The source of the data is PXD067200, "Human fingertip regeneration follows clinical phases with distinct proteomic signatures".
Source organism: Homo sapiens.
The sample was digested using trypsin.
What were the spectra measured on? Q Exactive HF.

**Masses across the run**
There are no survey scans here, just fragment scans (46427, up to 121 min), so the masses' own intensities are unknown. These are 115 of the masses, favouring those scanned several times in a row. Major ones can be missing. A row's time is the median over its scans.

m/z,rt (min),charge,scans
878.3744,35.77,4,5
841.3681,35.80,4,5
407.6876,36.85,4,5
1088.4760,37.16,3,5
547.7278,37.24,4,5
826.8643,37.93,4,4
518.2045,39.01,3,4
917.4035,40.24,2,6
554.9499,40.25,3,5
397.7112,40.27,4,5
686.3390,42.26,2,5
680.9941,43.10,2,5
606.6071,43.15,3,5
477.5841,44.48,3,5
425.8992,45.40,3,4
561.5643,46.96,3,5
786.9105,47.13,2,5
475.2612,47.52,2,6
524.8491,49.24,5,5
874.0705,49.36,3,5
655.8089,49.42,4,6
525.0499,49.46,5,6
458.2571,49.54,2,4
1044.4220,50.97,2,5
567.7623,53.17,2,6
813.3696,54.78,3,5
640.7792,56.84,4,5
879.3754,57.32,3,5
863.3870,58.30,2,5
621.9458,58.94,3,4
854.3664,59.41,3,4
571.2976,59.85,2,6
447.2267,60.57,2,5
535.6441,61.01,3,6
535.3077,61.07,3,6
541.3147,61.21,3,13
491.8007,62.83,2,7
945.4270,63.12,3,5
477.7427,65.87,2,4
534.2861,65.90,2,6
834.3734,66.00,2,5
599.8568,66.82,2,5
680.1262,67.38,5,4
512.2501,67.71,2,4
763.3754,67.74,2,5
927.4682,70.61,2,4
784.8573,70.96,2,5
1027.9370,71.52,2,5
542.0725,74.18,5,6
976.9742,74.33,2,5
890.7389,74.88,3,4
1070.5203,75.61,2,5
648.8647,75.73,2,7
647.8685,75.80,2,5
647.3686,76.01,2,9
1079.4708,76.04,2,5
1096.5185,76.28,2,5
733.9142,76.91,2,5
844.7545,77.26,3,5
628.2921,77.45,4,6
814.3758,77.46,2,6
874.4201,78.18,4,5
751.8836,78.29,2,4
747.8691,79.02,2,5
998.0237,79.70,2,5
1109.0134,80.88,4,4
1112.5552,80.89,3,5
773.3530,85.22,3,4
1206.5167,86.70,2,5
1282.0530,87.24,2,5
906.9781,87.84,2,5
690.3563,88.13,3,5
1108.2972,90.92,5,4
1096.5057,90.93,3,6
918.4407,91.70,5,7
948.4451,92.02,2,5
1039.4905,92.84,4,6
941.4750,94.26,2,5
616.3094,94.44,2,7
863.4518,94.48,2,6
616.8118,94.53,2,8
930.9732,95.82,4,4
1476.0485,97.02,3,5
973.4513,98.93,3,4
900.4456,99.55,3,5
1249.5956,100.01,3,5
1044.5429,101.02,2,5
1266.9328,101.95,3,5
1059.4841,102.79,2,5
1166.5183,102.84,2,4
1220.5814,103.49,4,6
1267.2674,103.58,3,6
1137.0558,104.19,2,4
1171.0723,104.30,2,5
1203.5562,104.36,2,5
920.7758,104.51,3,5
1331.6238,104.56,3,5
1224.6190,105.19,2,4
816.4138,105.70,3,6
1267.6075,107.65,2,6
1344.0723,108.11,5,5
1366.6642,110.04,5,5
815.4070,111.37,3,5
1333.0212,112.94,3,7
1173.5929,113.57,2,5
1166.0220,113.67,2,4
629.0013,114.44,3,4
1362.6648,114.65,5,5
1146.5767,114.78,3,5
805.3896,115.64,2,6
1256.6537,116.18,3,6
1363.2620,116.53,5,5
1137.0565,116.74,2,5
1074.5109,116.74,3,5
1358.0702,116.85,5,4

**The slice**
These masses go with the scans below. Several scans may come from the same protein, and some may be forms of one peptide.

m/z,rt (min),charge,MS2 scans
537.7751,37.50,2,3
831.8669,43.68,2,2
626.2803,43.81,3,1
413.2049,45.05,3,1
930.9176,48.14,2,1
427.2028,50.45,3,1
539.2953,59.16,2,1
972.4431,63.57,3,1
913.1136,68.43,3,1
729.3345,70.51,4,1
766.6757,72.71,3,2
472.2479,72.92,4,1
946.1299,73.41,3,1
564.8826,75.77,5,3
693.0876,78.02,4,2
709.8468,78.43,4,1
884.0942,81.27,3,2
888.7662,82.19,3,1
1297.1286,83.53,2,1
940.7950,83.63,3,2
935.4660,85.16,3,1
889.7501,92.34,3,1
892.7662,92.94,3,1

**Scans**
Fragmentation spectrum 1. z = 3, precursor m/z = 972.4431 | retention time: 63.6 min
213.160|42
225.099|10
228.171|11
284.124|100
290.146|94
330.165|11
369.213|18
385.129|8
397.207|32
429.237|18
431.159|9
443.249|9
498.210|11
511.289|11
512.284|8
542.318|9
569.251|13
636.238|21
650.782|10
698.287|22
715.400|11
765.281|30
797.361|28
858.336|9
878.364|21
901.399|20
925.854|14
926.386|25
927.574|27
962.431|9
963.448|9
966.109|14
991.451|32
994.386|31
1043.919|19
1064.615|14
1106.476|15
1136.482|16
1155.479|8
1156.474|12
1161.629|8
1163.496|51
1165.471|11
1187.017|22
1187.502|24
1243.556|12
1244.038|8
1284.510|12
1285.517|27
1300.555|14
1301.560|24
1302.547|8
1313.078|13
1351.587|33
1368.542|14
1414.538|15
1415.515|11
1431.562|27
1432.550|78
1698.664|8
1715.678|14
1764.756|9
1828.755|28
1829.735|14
Matches: {"LVTDLTK(cm)VHTEC(cam)C(cam)HGDLLEC(cam)ADDR": "low"}
Protein: Albumin (ALB, P02768), if the peptide is right
Peak assignments:
- b(2), 213.160
- y(2), 290.146
- int TDL, 330.165
- b(4), 429.237
- b(5), 542.318
- y(5), 636.238
- y(11)^2, 650.782
- y(6), 765.281
- y(7), 878.364
- y(15)^2, 925.854
- y(8), 991.451
- y(16)^2, 994.386
- y(17)^2, 1043.919
- y(9), 1106.476
- y(10), 1163.496
- y(19)^2, 1187.502
- y(20)^2, 1244.038
- y(11), 1300.555
- y(21)^2, 1301.560

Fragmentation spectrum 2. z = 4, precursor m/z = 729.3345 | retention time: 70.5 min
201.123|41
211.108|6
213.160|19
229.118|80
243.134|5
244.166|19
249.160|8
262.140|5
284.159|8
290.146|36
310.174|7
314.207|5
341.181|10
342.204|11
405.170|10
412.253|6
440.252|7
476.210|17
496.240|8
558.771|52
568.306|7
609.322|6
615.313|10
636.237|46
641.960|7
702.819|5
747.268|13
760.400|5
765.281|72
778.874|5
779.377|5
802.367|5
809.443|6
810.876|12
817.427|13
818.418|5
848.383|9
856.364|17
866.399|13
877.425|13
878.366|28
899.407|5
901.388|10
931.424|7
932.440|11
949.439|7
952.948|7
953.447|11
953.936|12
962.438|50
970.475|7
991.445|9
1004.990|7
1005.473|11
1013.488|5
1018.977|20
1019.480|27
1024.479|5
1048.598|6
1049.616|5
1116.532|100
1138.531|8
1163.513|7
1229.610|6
Matches: {"LVTDLTKVHTEC(cam)C(cam)H(cam)GDLLEC(cam)ADDR": "very low", "LVTDLTK(cam)VHTEC(cam)C(cam)HGDLLEC(cam)ADDR": "very low", "LVTDLTKVH(cam)TEC(cam)C(cam)HGDLLEC(cam)ADDR": "very low"}
Positional isomers that this scan does not fully resolve.
Protein: Albumin (ALB, P02768), if the peptide is right
Peak assignments (first sequence):
- b(2), 213.160
- y(2), 290.146
- b(3), 314.207
- int DLL, 342.204
- y(3), 405.170
- y(4), 476.210
- y(5), 636.237
- b(16)^3, 641.960
- y(6)-H2O, 747.268
- y(6), 765.281
- b(13)^2, 779.377
- y(7), 878.366
- y(22)^3, 901.388
- b(16)^2, 962.438
- y(8), 991.445
- b(17)^2, 1018.977
- b(17)^2+i, 1019.480

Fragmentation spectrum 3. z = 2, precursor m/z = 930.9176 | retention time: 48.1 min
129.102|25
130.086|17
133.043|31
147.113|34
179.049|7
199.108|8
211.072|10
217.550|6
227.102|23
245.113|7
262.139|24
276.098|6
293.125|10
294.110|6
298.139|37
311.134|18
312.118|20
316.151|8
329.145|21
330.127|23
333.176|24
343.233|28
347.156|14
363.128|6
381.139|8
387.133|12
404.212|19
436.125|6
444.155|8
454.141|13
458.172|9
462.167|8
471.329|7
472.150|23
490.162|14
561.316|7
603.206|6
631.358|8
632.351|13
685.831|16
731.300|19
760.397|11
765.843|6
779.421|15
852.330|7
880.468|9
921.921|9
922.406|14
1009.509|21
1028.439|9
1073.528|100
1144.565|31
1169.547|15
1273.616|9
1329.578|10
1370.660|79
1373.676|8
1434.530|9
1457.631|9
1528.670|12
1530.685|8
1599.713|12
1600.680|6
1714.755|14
Matches: {"RYK(ac)AAFTEC(cam)C(cam)QAADK": "fairly high"}
Protein: Albumin (ALB, P02768)
Peak assignments:
- y(1)-H2O, 129.102
- y(1)-NH3, 130.086
- imm C(cam), 133.043
- y(1), 147.113
- y(2)-NH3, 245.113
- y(2), 262.139
- y(3)-NH3, 316.151
- y(3), 333.176
- y(4), 404.212
- b(4), 561.316
- b(5), 632.351
- b(6), 779.421
- y(7), 852.330
- b(7), 880.468
- parent-H2O^2, 921.921
- parent-NH3^2, 922.406
- b(8), 1009.509
- b(9), 1169.547
- b(10), 1329.578
- b(11), 1457.631
- b(12), 1528.670
- b(13), 1599.713
- b(14), 1714.755

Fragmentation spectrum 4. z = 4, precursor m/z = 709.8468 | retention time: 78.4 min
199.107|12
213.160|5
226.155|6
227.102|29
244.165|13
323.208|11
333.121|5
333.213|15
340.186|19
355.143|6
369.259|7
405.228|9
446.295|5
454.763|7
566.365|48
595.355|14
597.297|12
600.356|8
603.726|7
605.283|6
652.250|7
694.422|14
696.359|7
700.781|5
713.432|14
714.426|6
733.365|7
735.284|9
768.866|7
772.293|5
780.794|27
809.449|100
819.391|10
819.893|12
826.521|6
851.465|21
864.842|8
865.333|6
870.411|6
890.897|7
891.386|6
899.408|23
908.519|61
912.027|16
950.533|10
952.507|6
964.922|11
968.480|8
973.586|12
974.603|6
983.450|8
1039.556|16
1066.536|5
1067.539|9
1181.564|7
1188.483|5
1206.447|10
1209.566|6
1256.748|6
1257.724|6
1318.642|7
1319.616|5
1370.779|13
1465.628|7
Matches: {"LVRPEVDVMC(cam)TAFHDNEETFLK(cm)K": "medium", "LVRPEVDVMC(cam)TAFHDNEETFLKK(cm)": "very low"}
Positional isomers that this scan does not fully resolve.
Protein: Albumin (ALB, P02768), if the peptide is right
Peak assignments (first sequence):
- int PE-CO, 199.107
- b(2), 213.160
- int PE, 227.102
- int C(cam)TA, 333.121
- y(2), 333.213
- b(3), 369.259
- b(7)^2, 405.228
- y(3), 446.295
- b(8)^2, 454.763
- b(5), 595.355
- b(6), 694.422
- y(12)^2, 768.866
- b(7), 809.449
- y(13)^2, 819.391
- b(14)-NH3^2, 819.893
- y(14)-NH3^2, 890.897
- y(14)^2, 899.408
- b(8), 908.519
- y(7), 952.507
- y(15)^2, 964.922
- b(9), 1039.556
- y(8), 1066.536
- y(9), 1181.564

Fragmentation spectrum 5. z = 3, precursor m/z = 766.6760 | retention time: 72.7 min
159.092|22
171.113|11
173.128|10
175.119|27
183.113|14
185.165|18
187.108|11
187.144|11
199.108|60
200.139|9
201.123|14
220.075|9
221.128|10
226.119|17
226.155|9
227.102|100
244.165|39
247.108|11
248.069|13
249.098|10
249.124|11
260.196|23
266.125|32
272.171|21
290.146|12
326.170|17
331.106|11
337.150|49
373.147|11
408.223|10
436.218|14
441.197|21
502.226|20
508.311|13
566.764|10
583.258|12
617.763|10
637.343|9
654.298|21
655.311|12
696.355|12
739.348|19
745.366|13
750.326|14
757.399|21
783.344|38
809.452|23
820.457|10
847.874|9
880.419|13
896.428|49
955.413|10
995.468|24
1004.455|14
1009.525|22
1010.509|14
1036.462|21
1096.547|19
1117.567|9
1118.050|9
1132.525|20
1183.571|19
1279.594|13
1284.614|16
Matches: {"PEVDVM(ox)C(cam)TAFHDNEETFLK": "high"}
Protein: Albumin (ALB, P02768)
Peak assignments:
- a(2), 199.108
- b(2), 227.102
- y(2), 260.196
- b(3), 326.170
- b(4), 441.197
- y(4), 508.311
- y(9)^2, 566.764
- b(9)-CH4SO, 955.413
- y(8), 995.468
- y(17)-CH4SO^2, 1004.455
- y(17)^2, 1036.462
- y(9), 1132.525
- y(10), 1279.594

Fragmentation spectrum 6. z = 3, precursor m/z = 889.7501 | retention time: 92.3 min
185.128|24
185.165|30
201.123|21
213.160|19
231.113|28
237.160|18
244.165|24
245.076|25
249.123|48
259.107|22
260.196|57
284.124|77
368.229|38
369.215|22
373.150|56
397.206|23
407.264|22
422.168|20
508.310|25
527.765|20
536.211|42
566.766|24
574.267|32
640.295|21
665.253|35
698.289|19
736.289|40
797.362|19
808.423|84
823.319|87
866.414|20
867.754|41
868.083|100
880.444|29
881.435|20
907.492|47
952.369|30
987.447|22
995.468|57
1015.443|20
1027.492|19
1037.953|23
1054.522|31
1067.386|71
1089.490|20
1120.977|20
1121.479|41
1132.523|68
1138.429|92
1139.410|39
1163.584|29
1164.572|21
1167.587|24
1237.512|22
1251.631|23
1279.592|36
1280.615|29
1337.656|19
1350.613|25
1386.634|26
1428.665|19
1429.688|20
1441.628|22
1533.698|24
Matches: {"LVR(cit)PEVDVM(ox)C(cam)TAFHDNEETFLK": "low"}
Protein: Albumin (ALB, P02768), if the peptide is right
Peak assignments:
- a(2), 185.165
- b(2), 213.160
- y(2), 260.196
- b(7)-NH3^2, 397.206
- y(3), 407.264
- y(4), 508.310
- y(9)^2, 566.766
- y(10)^2, 640.295
- y(13)-H2O^2, 797.362
- y(7), 880.444
- y(8), 995.468
- y(9), 1132.523
- y(10), 1279.592
- y(11), 1350.613

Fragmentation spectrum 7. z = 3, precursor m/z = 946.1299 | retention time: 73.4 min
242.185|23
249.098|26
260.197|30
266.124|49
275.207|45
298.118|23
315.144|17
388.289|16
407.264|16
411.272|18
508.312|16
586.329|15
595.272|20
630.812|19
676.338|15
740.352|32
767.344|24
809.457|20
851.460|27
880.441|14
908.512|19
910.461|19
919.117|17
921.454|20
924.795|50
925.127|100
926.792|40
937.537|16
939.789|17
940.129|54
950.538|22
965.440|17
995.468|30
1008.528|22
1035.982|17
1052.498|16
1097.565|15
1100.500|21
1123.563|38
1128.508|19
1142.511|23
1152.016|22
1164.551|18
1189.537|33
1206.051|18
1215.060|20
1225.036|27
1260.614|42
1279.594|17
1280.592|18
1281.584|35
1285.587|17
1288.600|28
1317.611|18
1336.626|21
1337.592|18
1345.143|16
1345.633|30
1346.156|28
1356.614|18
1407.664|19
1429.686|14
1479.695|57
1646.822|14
Matches: {"(ac)-LVRPEVDVM(ox)C(cam)TAFHDNEETFLKK": "low"}
Protein: Albumin (ALB, P02768), if the peptide is right
Peak assignments:
- y(2), 275.207
- y(3), 388.289
- b(3), 411.272
- y(10)^2, 630.812
- b(7), 851.460
- parent-CH4SO^3, 924.795
- parent-CH4SO^3+i, 925.127
- parent-H2O^3, 940.129
- b(8), 950.538
- y(8), 1008.528
- b(9), 1097.565
- y(18)^2, 1100.500
- y(9), 1123.563
- b(19)-H2O^2, 1142.511
- b(20)^2, 1225.036
- y(10), 1260.614
- b(21)^2, 1281.584
- b(22)-H2O^2, 1336.626
- b(22)^2, 1345.633
- y(11), 1407.664
- b(12), 1429.686

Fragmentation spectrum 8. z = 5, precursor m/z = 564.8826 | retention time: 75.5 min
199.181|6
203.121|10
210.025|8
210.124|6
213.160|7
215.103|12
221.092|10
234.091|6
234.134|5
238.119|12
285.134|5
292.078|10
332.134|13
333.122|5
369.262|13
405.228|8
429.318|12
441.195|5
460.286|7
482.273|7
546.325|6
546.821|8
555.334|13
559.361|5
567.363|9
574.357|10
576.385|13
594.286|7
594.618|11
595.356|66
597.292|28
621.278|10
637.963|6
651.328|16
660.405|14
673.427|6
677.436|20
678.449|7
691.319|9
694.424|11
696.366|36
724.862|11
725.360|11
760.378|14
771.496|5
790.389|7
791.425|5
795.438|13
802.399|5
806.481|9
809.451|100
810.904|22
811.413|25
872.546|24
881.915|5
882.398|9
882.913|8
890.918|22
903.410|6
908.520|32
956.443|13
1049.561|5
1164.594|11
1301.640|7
Matches: {"LVRPEVDVMC(cam)TAFHDNEETFLK(ac)K": "very low"}
Protein: Albumin (ALB, P02768), if the peptide is right
Peak assignments:
- b(2), 213.160
- int C(cam)TA, 333.122
- b(3), 369.262
- b(7)^2, 405.228
- int PEVD, 441.195
- int VRPE, 482.273
- y(4)-H2O, 559.361
- a(5), 567.363
- b(5), 595.356
- y(5)-H2O, 660.405
- b(6), 694.424
- y(11)^2, 725.360
- y(13)-H2O^2, 802.399
- b(7), 809.451
- y(14)-H2O^2, 882.398
- b(8), 908.520

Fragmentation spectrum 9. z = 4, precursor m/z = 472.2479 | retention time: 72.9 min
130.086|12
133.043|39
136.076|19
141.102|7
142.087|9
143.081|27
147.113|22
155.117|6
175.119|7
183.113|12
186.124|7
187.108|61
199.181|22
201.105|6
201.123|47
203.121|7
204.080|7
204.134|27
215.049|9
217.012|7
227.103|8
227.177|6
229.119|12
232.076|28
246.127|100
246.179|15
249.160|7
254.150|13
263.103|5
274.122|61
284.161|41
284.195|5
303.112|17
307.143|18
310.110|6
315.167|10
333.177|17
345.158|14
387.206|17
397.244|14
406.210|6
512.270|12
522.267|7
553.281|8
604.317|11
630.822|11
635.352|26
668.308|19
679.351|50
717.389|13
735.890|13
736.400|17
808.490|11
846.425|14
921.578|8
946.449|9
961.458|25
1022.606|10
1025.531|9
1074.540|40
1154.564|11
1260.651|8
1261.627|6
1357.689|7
Matches: {"AAC(cam)LLPK(cm)LDELRDEGK": "medium"}
Protein: Albumin (ALB, P02768), if the peptide is right
Peak assignments:
- y(1)-NH3, 130.086
- imm C(cam), 133.043
- b(2), 143.081
- y(1), 147.113
- y(2)-H2O, 186.124
- y(2)-NH3, 187.108
- y(2), 204.134
- b(3), 303.112
- y(3)-H2O, 315.167
- y(3), 333.177
- int AC(cam)L, 345.158
- int C(cam)LL, 387.206
- int LPK(cm), 397.244
- int PK(cm)LD, 512.270
- y(10)^2, 630.822
- y(11)^2, 679.351
- y(6), 717.389
- y(12)^2, 735.890
- y(7), 846.425
- y(8), 961.458
- y(9), 1074.540
- y(10), 1260.651
- y(11), 1357.689

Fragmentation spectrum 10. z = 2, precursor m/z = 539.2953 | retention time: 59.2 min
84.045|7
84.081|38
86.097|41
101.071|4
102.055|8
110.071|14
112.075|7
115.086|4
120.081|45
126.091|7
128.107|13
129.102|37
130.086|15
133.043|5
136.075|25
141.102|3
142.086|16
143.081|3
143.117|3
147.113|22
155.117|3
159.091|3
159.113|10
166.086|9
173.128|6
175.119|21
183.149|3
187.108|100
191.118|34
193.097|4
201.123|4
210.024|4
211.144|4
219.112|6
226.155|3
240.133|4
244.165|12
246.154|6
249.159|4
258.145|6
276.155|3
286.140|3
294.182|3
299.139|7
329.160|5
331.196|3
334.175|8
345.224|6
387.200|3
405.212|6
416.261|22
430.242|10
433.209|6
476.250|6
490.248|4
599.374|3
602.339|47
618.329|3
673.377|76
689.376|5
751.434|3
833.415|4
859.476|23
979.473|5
Matches: {"AFK(cm)AWAVAR": "medium"}
Protein: Albumin (ALB, P02768), if the peptide is right
Peak assignments:
- imm F, 120.081
- imm W, 159.091
- y(1), 175.119
- a(2), 191.118
- b(2), 219.112
- y(2), 246.154
- int AWA, 329.160
- y(3), 345.224
- b(3)-H2O, 387.200
- b(3), 405.212
- y(4), 416.261
- y(7)^2, 430.242
- b(4), 476.250
- y(5), 602.339
- y(6), 673.377
- y(7), 859.476

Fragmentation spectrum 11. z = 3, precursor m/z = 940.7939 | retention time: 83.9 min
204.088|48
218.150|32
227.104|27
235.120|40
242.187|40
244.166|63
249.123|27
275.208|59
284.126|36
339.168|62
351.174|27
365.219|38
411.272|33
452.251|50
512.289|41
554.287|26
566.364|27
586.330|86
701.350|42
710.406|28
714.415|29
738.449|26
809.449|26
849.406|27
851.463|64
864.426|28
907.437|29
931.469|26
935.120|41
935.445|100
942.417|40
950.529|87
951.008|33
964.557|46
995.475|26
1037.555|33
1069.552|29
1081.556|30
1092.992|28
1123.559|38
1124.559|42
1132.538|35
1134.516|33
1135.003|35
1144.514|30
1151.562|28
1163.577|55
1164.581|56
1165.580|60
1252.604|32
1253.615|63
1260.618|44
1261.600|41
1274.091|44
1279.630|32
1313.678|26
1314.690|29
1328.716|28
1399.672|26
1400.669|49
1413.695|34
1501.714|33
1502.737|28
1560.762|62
Matches: none found

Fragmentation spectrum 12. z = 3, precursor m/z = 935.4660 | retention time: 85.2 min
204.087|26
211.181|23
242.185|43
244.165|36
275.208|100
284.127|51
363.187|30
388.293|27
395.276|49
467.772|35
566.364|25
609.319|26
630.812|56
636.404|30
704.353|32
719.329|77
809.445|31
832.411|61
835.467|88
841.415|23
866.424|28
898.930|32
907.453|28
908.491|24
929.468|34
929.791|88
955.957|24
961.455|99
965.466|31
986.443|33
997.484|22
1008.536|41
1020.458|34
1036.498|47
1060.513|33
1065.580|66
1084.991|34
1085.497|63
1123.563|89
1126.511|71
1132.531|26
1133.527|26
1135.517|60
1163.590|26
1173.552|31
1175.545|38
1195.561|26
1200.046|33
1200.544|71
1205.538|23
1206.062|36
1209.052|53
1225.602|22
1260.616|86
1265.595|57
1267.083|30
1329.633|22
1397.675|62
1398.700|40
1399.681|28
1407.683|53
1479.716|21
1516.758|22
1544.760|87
Matches: {"(+26)-LVRPEVDVMC(cam)TAFHDNEETFLKK": "low"}
Protein: Albumin (ALB, P02768), if the peptide is right
Peak assignments:
- a(2), 211.181
- int LK, 242.185
- y(2), 275.208
- y(3), 388.293
- b(3), 395.276
- b(8)^2, 467.772
- y(10)^2, 630.812
- y(5), 636.404
- y(11)^2, 704.353
- b(14)-H2O^2, 832.411
- b(7), 835.467
- b(14)^2, 841.415
- b(15)^2, 898.930
- parent-H2O^3, 929.468
- parent-NH3^3, 929.791
- b(16)^2, 955.957
- y(8), 1008.536
- b(17)^2, 1020.458
- b(9), 1065.580
- b(18)^2, 1084.991
- b(18)^2+i, 1085.497
- y(9), 1123.563
- b(19)-H2O^2, 1126.511
- b(19)^2, 1135.517
- b(20)-H2O^2, 1200.046
- b(20)-NH3^2, 1200.544
- y(20)^2, 1205.538
- b(20)^2, 1209.052
- b(10), 1225.602
- y(10), 1260.616
- b(21)^2, 1265.595
- b(22)^2, 1329.633
- b(12), 1397.675
- y(11), 1407.683
- a(13), 1516.758
- b(13), 1544.760

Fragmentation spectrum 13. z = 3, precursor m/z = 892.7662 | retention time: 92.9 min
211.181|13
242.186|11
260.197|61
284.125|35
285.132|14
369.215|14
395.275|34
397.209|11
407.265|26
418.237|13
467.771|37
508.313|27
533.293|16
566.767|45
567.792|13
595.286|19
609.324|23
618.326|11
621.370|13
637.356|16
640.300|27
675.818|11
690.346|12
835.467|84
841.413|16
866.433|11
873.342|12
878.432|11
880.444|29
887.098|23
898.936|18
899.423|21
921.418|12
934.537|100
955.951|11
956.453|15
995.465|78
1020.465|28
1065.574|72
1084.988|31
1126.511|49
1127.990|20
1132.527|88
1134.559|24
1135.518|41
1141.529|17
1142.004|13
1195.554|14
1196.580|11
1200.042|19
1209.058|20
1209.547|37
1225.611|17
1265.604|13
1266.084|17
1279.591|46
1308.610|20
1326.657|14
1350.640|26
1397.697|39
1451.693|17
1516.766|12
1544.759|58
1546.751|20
Matches: {"(+26)-LVRPEVDVMC(cam)TAFHDNEETFLK": "very low"}
Protein: Albumin (ALB, P02768), if the peptide is right
Peak assignments:
- a(2), 211.181
- y(2)-H2O, 242.186
- y(2), 260.197
- int FH, 285.132
- b(3), 395.275
- y(3), 407.265
- b(7)^2, 418.237
- b(8)^2, 467.771
- y(4), 508.313
- b(9)^2, 533.293
- y(9)^2, 566.767
- b(5), 621.370
- y(5), 637.356
- y(10)^2, 640.300
- y(11)^2, 675.818
- b(12)-H2O^2, 690.346
- b(7), 835.467
- b(14)^2, 841.413
- y(7), 880.444
- parent-NH3^3, 887.098
- b(15)^2, 898.936
- y(15)^2, 921.418
- b(8), 934.537
- b(16)^2, 955.951
- b(16)^2+i, 956.453
- y(8), 995.465
- b(17)^2, 1020.465
- b(9), 1065.574
- b(18)^2, 1084.988
- b(19)-H2O^2, 1126.511
- y(9), 1132.527
- b(19)^2, 1135.518
- y(19)^2, 1141.529
- b(20)-H2O^2, 1200.042
- b(20)^2, 1209.058
- b(10), 1225.611
- b(21)^2, 1265.604
- y(10), 1279.591
- b(11), 1326.657
- y(11), 1350.640
- b(12), 1397.697
- y(12), 1451.693
- a(13), 1516.766
- b(13), 1544.759

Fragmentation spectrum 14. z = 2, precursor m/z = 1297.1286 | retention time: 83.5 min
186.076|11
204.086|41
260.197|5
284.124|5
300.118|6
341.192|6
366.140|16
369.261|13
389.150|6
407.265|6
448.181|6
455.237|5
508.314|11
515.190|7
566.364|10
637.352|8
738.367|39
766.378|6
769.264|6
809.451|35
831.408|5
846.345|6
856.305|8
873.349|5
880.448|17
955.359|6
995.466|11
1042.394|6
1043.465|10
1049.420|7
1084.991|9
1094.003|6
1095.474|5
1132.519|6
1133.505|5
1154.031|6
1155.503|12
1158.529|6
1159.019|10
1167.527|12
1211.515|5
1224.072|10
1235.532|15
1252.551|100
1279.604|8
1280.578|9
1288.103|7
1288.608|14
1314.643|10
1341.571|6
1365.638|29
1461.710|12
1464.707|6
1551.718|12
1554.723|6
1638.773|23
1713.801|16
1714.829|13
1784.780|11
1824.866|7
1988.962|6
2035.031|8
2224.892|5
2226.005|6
Relative to scan 5, this peptide measures about 295.24 Da heavier. The peaks in common include scan 5's y(2), y(4), y(8), y(9) and y(10).
Matches: {"LVRPEVDVMCTAFHDNEETFLK": "high"}
Protein: Albumin (ALB, P02768)
Peak assignments:
- y(2), 260.197
- b(3), 369.261
- y(3), 407.265
- y(4), 508.314
- y(5), 637.352
- b(7), 809.451
- y(7), 880.448
- y(8), 995.466
- b(18)^2, 1043.465
- b(19)-H2O^2, 1084.991
- b(19)^2, 1094.003
- y(9), 1132.519
- b(20)-H2O^2, 1158.529
- b(20)-NH3^2, 1159.019
- b(20)^2, 1167.527
- b(21)^2, 1224.072
- y(10), 1279.604
- parent-H2O^2, 1288.103
- parent-NH3^2, 1288.608
- b(12), 1314.643
- b(13), 1461.710
- b(15), 1713.801
- y(15), 1784.780

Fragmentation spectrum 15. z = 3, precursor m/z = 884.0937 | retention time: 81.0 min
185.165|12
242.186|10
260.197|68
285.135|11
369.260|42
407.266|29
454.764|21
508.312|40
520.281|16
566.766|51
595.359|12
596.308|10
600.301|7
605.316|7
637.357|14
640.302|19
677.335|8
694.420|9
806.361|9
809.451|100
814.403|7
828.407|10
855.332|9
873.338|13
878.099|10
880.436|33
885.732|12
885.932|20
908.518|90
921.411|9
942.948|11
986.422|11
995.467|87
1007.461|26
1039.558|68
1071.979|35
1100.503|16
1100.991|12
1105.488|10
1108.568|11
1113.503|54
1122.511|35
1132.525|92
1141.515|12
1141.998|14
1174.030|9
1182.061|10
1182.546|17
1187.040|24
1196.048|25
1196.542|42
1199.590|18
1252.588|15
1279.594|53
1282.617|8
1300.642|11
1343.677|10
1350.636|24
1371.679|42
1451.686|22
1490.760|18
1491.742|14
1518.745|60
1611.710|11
Compared with scan 14, this peptide measures about 57.02 Da heavier. Shared peaks include that scan's y(2), y(3), y(4), y(5), y(7), y(8), y(9) and y(10). Shifted by that mass, divided by the ion's charge: that scan's b(12) to 1371.679, b(13) to 1518.745, b(18)^2 to 1071.979, b(19)^2 to 1122.511, b(20)^2 to 1196.048.
Matches: {"LVRPEVDVMC(cam)TAFHDNEETFLK": "high"}
Protein: Albumin (ALB, P02768)
Peak assignments:
- a(2), 185.165
- y(2)-H2O, 242.186
- y(2), 260.197
- int FH, 285.135
- b(3), 369.260
- y(3), 407.266
- b(8)^2, 454.764
- y(4), 508.312
- b(9)^2, 520.281
- y(9)^2, 566.766
- b(5), 595.359
- b(10)^2, 600.301
- y(5), 637.357
- y(10)^2, 640.302
- b(12)-H2O^2, 677.335
- b(6), 694.420
- y(13)^2, 806.361
- b(7), 809.451
- b(14)^2, 828.407
- parent-H2O^3, 878.099
- y(7), 880.436
- b(15)^2, 885.932
- b(8), 908.518
- y(15)^2, 921.411
- b(16)^2, 942.948
- y(8), 995.467
- b(17)^2, 1007.461
- b(9), 1039.558
- b(18)^2, 1071.979
- b(19)-H2O^2, 1113.503
- b(19)^2, 1122.511
- y(9), 1132.525
- y(19)^2, 1141.515
- b(20)-H2O^2, 1187.040
- b(20)^2, 1196.048
- b(20)^2+i, 1196.542
- b(10), 1199.590
- b(21)^2, 1252.588
- y(10), 1279.594
- b(11)-H2O, 1282.617
- b(11), 1300.642
- a(12), 1343.677
- y(11), 1350.636
- b(12), 1371.679
- y(12), 1451.686
- b(13), 1518.745
- y(13), 1611.710

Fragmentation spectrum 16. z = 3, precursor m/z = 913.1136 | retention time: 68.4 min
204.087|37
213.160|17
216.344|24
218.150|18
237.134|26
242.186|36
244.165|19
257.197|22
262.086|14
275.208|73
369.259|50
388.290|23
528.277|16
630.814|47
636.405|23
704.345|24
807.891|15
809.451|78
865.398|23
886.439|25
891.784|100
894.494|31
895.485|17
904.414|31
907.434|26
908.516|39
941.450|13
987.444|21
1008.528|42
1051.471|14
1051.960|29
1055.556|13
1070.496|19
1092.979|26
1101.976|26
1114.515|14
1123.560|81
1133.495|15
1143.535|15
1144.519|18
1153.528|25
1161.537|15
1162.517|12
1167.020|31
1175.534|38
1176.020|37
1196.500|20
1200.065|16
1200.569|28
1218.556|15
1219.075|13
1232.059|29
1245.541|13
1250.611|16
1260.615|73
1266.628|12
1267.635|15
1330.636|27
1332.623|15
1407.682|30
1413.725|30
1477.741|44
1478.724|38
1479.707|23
Against scan 15, this peptide measures about 87.06 Da heavier. Recurring here: that scan's b(3), b(7) and b(8).
Matches: {"LVRPEVDVM(ox)CTAFHDNEETFLKK": "high"}
Protein: Albumin (ALB, P02768)
Peak assignments:
- b(2), 213.160
- int LK, 242.186
- y(2)-H2O, 257.197
- y(2), 275.208
- b(3), 369.259
- y(3), 388.290
- b(9)^2, 528.277
- y(10)^2, 630.814
- y(5), 636.405
- y(11)^2, 704.345
- b(14)^2, 807.891
- b(7), 809.451
- b(15)^2, 865.398
- parent-CH4SO^3, 891.784
- y(7), 894.494
- parent-NH3^3, 907.434
- b(8), 908.516
- y(8), 1008.528
- b(18)^2, 1051.471
- b(9), 1055.556
- b(19)-H2O^2, 1092.979
- b(19)^2, 1101.976
- y(9), 1123.560
- b(20)-NH3^2, 1167.020
- b(20)^2, 1175.534
- y(20)-H2O^2, 1176.020
- b(21)^2, 1232.059
- y(10), 1260.615
- b(12), 1330.636
- y(11), 1407.682
- y(12), 1478.724

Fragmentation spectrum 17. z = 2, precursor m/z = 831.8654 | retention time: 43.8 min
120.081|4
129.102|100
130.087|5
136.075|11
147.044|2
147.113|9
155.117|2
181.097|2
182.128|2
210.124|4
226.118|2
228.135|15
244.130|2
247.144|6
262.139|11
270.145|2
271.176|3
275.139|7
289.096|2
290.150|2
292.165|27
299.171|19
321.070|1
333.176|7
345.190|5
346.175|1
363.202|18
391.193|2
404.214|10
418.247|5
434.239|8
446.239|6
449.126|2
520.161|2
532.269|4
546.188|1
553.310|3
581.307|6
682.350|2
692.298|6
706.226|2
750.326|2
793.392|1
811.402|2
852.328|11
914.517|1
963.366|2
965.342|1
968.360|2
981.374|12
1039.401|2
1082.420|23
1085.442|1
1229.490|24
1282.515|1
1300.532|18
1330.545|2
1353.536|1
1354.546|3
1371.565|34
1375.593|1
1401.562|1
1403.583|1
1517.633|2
Against scan 3, the neutral mass is about 198.10 Da lighter. Shared peaks include that scan's y(1), y(2), y(3), y(4) and y(7). Moved by the same mass: that scan's b(4) to 363.202 (b(3) here), b(5) to 434.239 (b(4) here), b(6) to 581.307 (b(5) here), b(7) to 682.350 (b(6) here), b(8) to 811.402 (b(7) here).
Matches: {"YKAAFTEC(cam)C(cam)QAADK": "high"}
Protein: Albumin (ALB, P02768)
Peak assignments:
- imm F, 120.081
- y(1)-H2O, 129.102
- y(1)-NH3, 130.087
- imm Y, 136.075
- y(1), 147.113
- y(2)-H2O, 244.130
- y(2), 262.139
- int KAA, 271.176
- b(2)-NH3, 275.139
- int C(cam)Q, 289.096
- int AAF, 290.150
- b(2), 292.165
- int C(cam)C(cam), 321.070
- y(3), 333.176
- b(3)-H2O, 345.190
- b(3)-NH3, 346.175
- b(3), 363.202
- y(4), 404.214
- int KAAF, 418.247
- b(4), 434.239
- int C(cam)C(cam)Q, 449.126
- int C(cam)C(cam)QA, 520.161
- y(5), 532.269
- a(5), 553.310
- b(5), 581.307
- b(6), 682.350
- y(6), 692.298
- y(13)^2, 750.326
- b(7)-H2O, 793.392
- b(7), 811.402
- y(7), 852.328
- y(8)-H2O, 963.366
- y(8), 981.374
- y(9), 1082.420
- y(10), 1229.490
- y(11)-H2O, 1282.515
- y(11), 1300.532
- b(11), 1330.545
- y(12)-NH3, 1354.546
- y(12), 1371.565

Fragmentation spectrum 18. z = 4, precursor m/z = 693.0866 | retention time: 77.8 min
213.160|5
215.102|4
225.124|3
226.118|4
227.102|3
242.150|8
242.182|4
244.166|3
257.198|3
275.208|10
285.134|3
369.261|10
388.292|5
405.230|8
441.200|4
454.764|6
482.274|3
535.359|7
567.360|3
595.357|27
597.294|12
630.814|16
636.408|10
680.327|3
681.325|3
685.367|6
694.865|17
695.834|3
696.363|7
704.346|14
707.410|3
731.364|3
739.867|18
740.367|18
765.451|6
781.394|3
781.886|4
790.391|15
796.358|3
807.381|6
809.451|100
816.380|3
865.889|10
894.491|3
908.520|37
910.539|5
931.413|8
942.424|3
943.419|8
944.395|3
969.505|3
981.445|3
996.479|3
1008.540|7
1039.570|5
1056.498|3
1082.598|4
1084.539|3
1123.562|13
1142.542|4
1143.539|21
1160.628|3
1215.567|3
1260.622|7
Relative to scan 16, the neutral mass is about 32.00 Da heavier. The peaks in common include that scan's y(3), y(5), y(7), y(8), y(9), y(10), y(10)^2 and y(11)^2.
Matches: {"LVRPEVDVMC(triox)TAFHDNEETFLKK": "fairly high"}
Protein: Albumin (ALB, P02768)
Peak assignments:
- b(2), 213.160
- int VD, 215.102
- int PE, 227.102
- y(2)-H2O, 257.198
- y(2), 275.208
- int FH, 285.134
- b(3), 369.261
- y(3), 388.292
- b(7)^2, 405.230
- int PEVD, 441.200
- b(8)^2, 454.764
- int VRPE, 482.274
- y(4), 535.359
- a(5), 567.360
- b(5), 595.357
- y(10)^2, 630.814
- y(5), 636.408
- y(11)-NH3^2, 695.834
- y(11)^2, 704.346
- y(12)^2, 739.867
- y(12)^2+i, 740.367
- y(6), 765.451
- y(13)-NH3^2, 781.886
- y(13)^2, 790.391
- b(7), 809.451
- y(14)^2, 865.889
- y(7), 894.491
- b(8), 908.520
- y(15)^2, 931.413
- y(8), 1008.540
- y(9), 1123.562
- y(10), 1260.622

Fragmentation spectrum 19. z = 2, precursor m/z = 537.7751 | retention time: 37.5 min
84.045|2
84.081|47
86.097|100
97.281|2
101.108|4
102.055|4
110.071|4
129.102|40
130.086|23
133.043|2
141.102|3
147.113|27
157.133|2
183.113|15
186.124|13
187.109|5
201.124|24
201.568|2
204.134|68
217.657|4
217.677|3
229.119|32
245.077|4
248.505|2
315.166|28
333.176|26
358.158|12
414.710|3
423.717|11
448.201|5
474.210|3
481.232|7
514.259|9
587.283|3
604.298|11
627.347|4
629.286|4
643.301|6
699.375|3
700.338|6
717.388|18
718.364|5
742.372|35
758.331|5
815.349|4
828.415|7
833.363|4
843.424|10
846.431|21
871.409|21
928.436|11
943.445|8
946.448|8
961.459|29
Matches: {"LDELRDEGK": "high"}
Protein: Albumin (ALB, P02768)
Peak assignments:
- imm E-H2O, 84.045
- imm K-NH3, 84.081
- imm L/I, 86.097
- imm K, 101.108
- imm E, 102.055
- y(1)-H2O, 129.102
- y(1)-NH3, 130.086
- y(1), 147.113
- y(2)-H2O, 186.124
- y(2)-NH3, 187.109
- a(2), 201.124
- y(2), 204.134
- b(2), 229.119
- int DE, 245.077
- y(3)-H2O, 315.166
- y(3), 333.176
- b(3), 358.158
- y(7)-H2O^2, 414.710
- y(7)^2, 423.717
- y(4), 448.201
- y(8)^2, 481.232
- int DELR, 514.259
- y(5)-NH3, 587.283
- y(5), 604.298
- b(5), 627.347
- y(6)-H2O, 699.375
- y(6), 717.388
- b(6), 742.372
- y(7)-H2O, 828.415
- a(7), 843.424
- y(7), 846.431
- b(7), 871.409
- b(8), 928.436
- y(8)-H2O, 943.445
- y(8), 961.459

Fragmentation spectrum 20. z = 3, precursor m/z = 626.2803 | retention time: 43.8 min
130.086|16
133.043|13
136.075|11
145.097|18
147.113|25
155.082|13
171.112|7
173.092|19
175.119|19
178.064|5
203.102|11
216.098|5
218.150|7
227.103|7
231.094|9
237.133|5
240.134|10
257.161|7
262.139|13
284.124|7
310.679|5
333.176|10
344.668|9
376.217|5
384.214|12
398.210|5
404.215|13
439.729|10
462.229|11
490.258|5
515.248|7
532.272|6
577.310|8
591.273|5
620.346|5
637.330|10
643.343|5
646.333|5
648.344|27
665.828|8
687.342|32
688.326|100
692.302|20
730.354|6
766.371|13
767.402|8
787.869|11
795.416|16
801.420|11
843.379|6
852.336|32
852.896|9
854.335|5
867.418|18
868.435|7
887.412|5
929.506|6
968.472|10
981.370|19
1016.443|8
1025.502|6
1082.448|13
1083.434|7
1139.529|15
Relative to scan 3, this peptide measures about 16.00 Da heavier. Shared peaks include scan 3's y(1), y(2), y(3), y(4) and y(7). Shifted by that mass: scan 3's b(4) to 577.310, b(5) to 648.344, b(6) to 795.416, b(8) to 1025.502.
Matches: {"RYK(cm)AAFTEC(cam)C(cam)QAADK": "medium"}
Protein: Albumin (ALB, P02768), if the peptide is right
Peak assignments:
- y(1)-NH3, 130.086
- imm C(cam), 133.043
- imm Y, 136.075
- y(1), 147.113
- y(2), 262.139
- y(3), 333.176
- b(6)^2, 398.210
- y(4), 404.215
- b(7)-H2O^2, 439.729
- y(5)-NH3, 515.248
- y(5), 532.272
- b(4), 577.310
- a(5), 620.346
- b(5), 648.344
- y(6), 692.302
- b(6), 795.416
- y(7), 852.336
- y(8), 981.370
- b(8), 1025.502

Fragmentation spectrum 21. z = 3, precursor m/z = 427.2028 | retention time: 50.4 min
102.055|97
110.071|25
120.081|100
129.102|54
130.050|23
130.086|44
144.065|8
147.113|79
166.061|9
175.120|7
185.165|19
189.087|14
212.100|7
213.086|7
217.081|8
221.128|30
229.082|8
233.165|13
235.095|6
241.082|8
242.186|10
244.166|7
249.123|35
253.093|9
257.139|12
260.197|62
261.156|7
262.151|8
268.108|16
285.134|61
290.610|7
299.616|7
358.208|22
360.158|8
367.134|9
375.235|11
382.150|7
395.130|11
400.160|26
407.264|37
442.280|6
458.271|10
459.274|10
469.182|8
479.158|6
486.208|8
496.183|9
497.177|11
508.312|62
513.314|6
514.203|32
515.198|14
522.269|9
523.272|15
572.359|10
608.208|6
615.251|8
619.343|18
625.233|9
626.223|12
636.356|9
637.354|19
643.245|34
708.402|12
Compared with scan 14, the neutral mass is about 1313.66 Da lighter. Recurring here: scan 14's y(2), y(3), y(4) and y(5).
Matches: {"FHDNEETFLK": "high"}
Protein: Albumin (ALB, P02768)
Peak assignments:
- imm E, 102.055
- imm H, 110.071
- imm F, 120.081
- y(1)-H2O, 129.102
- y(1)-NH3, 130.086
- y(1), 147.113
- int TF-CO, 221.128
- y(2)-H2O, 242.186
- int TF, 249.123
- int HD, 253.093
- a(2), 257.139
- y(2), 260.197
- b(2), 285.134
- int HDN, 367.134
- b(3)-H2O, 382.150
- b(3), 400.160
- y(3), 407.264
- a(4), 486.208
- b(4)-NH3, 497.177
- y(4), 508.312
- b(4), 514.203
- a(5), 615.251
- y(5)-H2O, 619.343
- b(5)-H2O, 625.233
- b(5)-NH3, 626.223
- y(5), 637.354
- b(5), 643.245

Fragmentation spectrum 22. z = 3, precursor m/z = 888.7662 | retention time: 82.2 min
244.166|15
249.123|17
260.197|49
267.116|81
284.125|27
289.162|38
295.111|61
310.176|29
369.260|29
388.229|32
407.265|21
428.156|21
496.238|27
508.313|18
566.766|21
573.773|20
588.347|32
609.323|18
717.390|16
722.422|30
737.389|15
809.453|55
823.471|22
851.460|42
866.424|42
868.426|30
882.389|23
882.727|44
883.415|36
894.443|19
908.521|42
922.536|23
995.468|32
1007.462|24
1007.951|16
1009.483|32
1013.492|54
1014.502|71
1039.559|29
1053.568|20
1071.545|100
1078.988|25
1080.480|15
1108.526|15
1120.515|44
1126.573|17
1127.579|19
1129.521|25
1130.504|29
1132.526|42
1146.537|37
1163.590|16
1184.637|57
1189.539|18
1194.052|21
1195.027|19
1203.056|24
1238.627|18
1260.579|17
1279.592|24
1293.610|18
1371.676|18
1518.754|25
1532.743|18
Against scan 15, the neutral mass is about 14.02 Da heavier. Shared peaks include scan 15's b(8), b(9), b(12), b(13), b(17)^2, y(2), y(3) and y(4). Moved by the same mass, divided by the ion's charge: scan 15's b(18)^2 to 1078.988, b(19)^2 to 1129.521, b(20)^2 to 1203.056, y(8) to 1009.483, y(9) to 1146.537.
Matches: {"LVRPEVDVMC(cam)TAFHDNEE(me)TFLK": "medium", "LVRPEVDVMC(cam)TAFHDNE(me)ETFLK": "very low"}
Positional isomers that this scan does not fully resolve.
Protein: Albumin (ALB, P02768)
Peak assignments (first sequence):
- y(2), 260.197
- b(3), 369.260
- y(3), 407.265
- y(8)-H2O^2, 496.238
- y(4), 508.313
- y(9)^2, 573.773
- b(7), 809.453
- b(8), 908.521
- b(17)^2, 1007.462
- y(8), 1009.483
- b(9), 1039.559
- b(18)^2, 1078.988
- b(19)-H2O^2, 1120.515
- b(19)^2, 1129.521
- y(9), 1146.537
- b(20)-H2O^2, 1194.052
- b(20)^2, 1203.056
- y(10), 1293.610
- b(12), 1371.676
- b(13), 1518.754

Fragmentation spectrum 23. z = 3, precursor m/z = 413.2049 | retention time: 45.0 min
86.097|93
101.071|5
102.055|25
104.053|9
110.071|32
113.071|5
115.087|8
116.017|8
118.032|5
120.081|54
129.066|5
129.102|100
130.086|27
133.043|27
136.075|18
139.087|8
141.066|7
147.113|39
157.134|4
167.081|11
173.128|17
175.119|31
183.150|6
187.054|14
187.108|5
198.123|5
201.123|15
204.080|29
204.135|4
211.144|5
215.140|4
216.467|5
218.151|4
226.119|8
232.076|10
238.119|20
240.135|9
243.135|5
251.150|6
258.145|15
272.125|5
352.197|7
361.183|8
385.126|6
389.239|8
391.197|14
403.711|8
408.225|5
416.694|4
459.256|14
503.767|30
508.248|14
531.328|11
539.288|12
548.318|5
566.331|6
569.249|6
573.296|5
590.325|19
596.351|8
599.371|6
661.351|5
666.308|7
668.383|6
Matches: {"C(cam)ASLQK(ac)FGER": "very low", "C(cam)ASIQK(ac)FGER": "very low"}
I/L variants: identical fragment masses.
Protein: Albumin (ALB, P02768), if the peptide is right
Peak assignments (first sequence):
- imm L/I, 86.097
- imm Q, 101.071
- imm E, 102.055
- imm F, 120.081
- a(1), 133.043
- y(1), 175.119
- a(2), 204.080
- b(2), 232.076
- y(3), 361.183
- y(6)^2, 403.711
- y(8)^2, 503.767
- y(4), 508.248
- y(9)^2, 539.288

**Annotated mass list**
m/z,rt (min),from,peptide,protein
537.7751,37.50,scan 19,LDELRDEGK,ALB
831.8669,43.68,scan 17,YKAAFTEC(cam)C(cam)QAADK,ALB
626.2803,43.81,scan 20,RYK(cm)AAFTEC(cam)C(cam)QAADK (uncertain),"ALB, if the peptide is right"
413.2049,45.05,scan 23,C(cam)ASLQK(ac)FGER (only a guess),"ALB, if the peptide is right"
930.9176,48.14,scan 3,RYK(ac)AAFTEC(cam)C(cam)QAADK,ALB
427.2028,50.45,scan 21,FHDNEETFLK,ALB
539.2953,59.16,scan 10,AFK(cm)AWAVAR (uncertain),"ALB, if the peptide is right"
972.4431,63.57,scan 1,LVTDLTK(cm)VHTEC(cam)C(cam)HGDLLEC(cam)ADDR (only a guess),"ALB, if the peptide is right"
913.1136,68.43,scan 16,LVRPEVDVM(ox)CTAFHDNEETFLKK,ALB
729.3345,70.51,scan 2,LVTDLTKVHTEC(cam)C(cam)H(cam)GDLLEC(cam)ADDR (only a guess),"ALB, if the peptide is right"
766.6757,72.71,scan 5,PEVDVM(ox)C(cam)TAFHDNEETFLK,ALB
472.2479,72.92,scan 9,AAC(cam)LLPK(cm)LDELRDEGK (uncertain),"ALB, if the peptide is right"
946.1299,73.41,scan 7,(ac)-LVRPEVDVM(ox)C(cam)TAFHDNEETFLKK (only a guess),"ALB, if the peptide is right"
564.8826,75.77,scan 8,LVRPEVDVMC(cam)TAFHDNEETFLK(ac)K (only a guess),"ALB, if the peptide is right"
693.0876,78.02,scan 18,LVRPEVDVMC(triox)TAFHDNEETFLKK,ALB
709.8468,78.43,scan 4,LVRPEVDVMC(cam)TAFHDNEETFLK(cm)K (uncertain),"ALB, if the peptide is right"
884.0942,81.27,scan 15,LVRPEVDVMC(cam)TAFHDNEETFLK,ALB
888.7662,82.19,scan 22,LVRPEVDVMC(cam)TAFHDNEE(me)TFLK (site uncertain),ALB
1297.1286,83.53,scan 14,LVRPEVDVMCTAFHDNEETFLK,ALB
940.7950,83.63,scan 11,unknown,-
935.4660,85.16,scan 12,(+26)-LVRPEVDVMC(cam)TAFHDNEETFLKK (only a guess),"ALB, if the peptide is right"
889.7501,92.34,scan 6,LVR(cit)PEVDVM(ox)C(cam)TAFHDNEETFLK (only a guess),"ALB, if the peptide is right"
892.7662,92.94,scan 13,(+26)-LVRPEVDVMC(cam)TAFHDNEETFLK (only a guess),"ALB, if the peptide is right"

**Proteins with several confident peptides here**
- Scans 3, 5, 14, 15, 16, 17, 18, 19, 21 and 22: 7 peptides of Albumin (ALB, P02768). These scans cover residues 139-161, 184-198 and 206-214 of its 609 residues. Scans 1, 2, 4, 6, 7, 8, 9, 10, 12, 13, 20 and 23 may belong here too.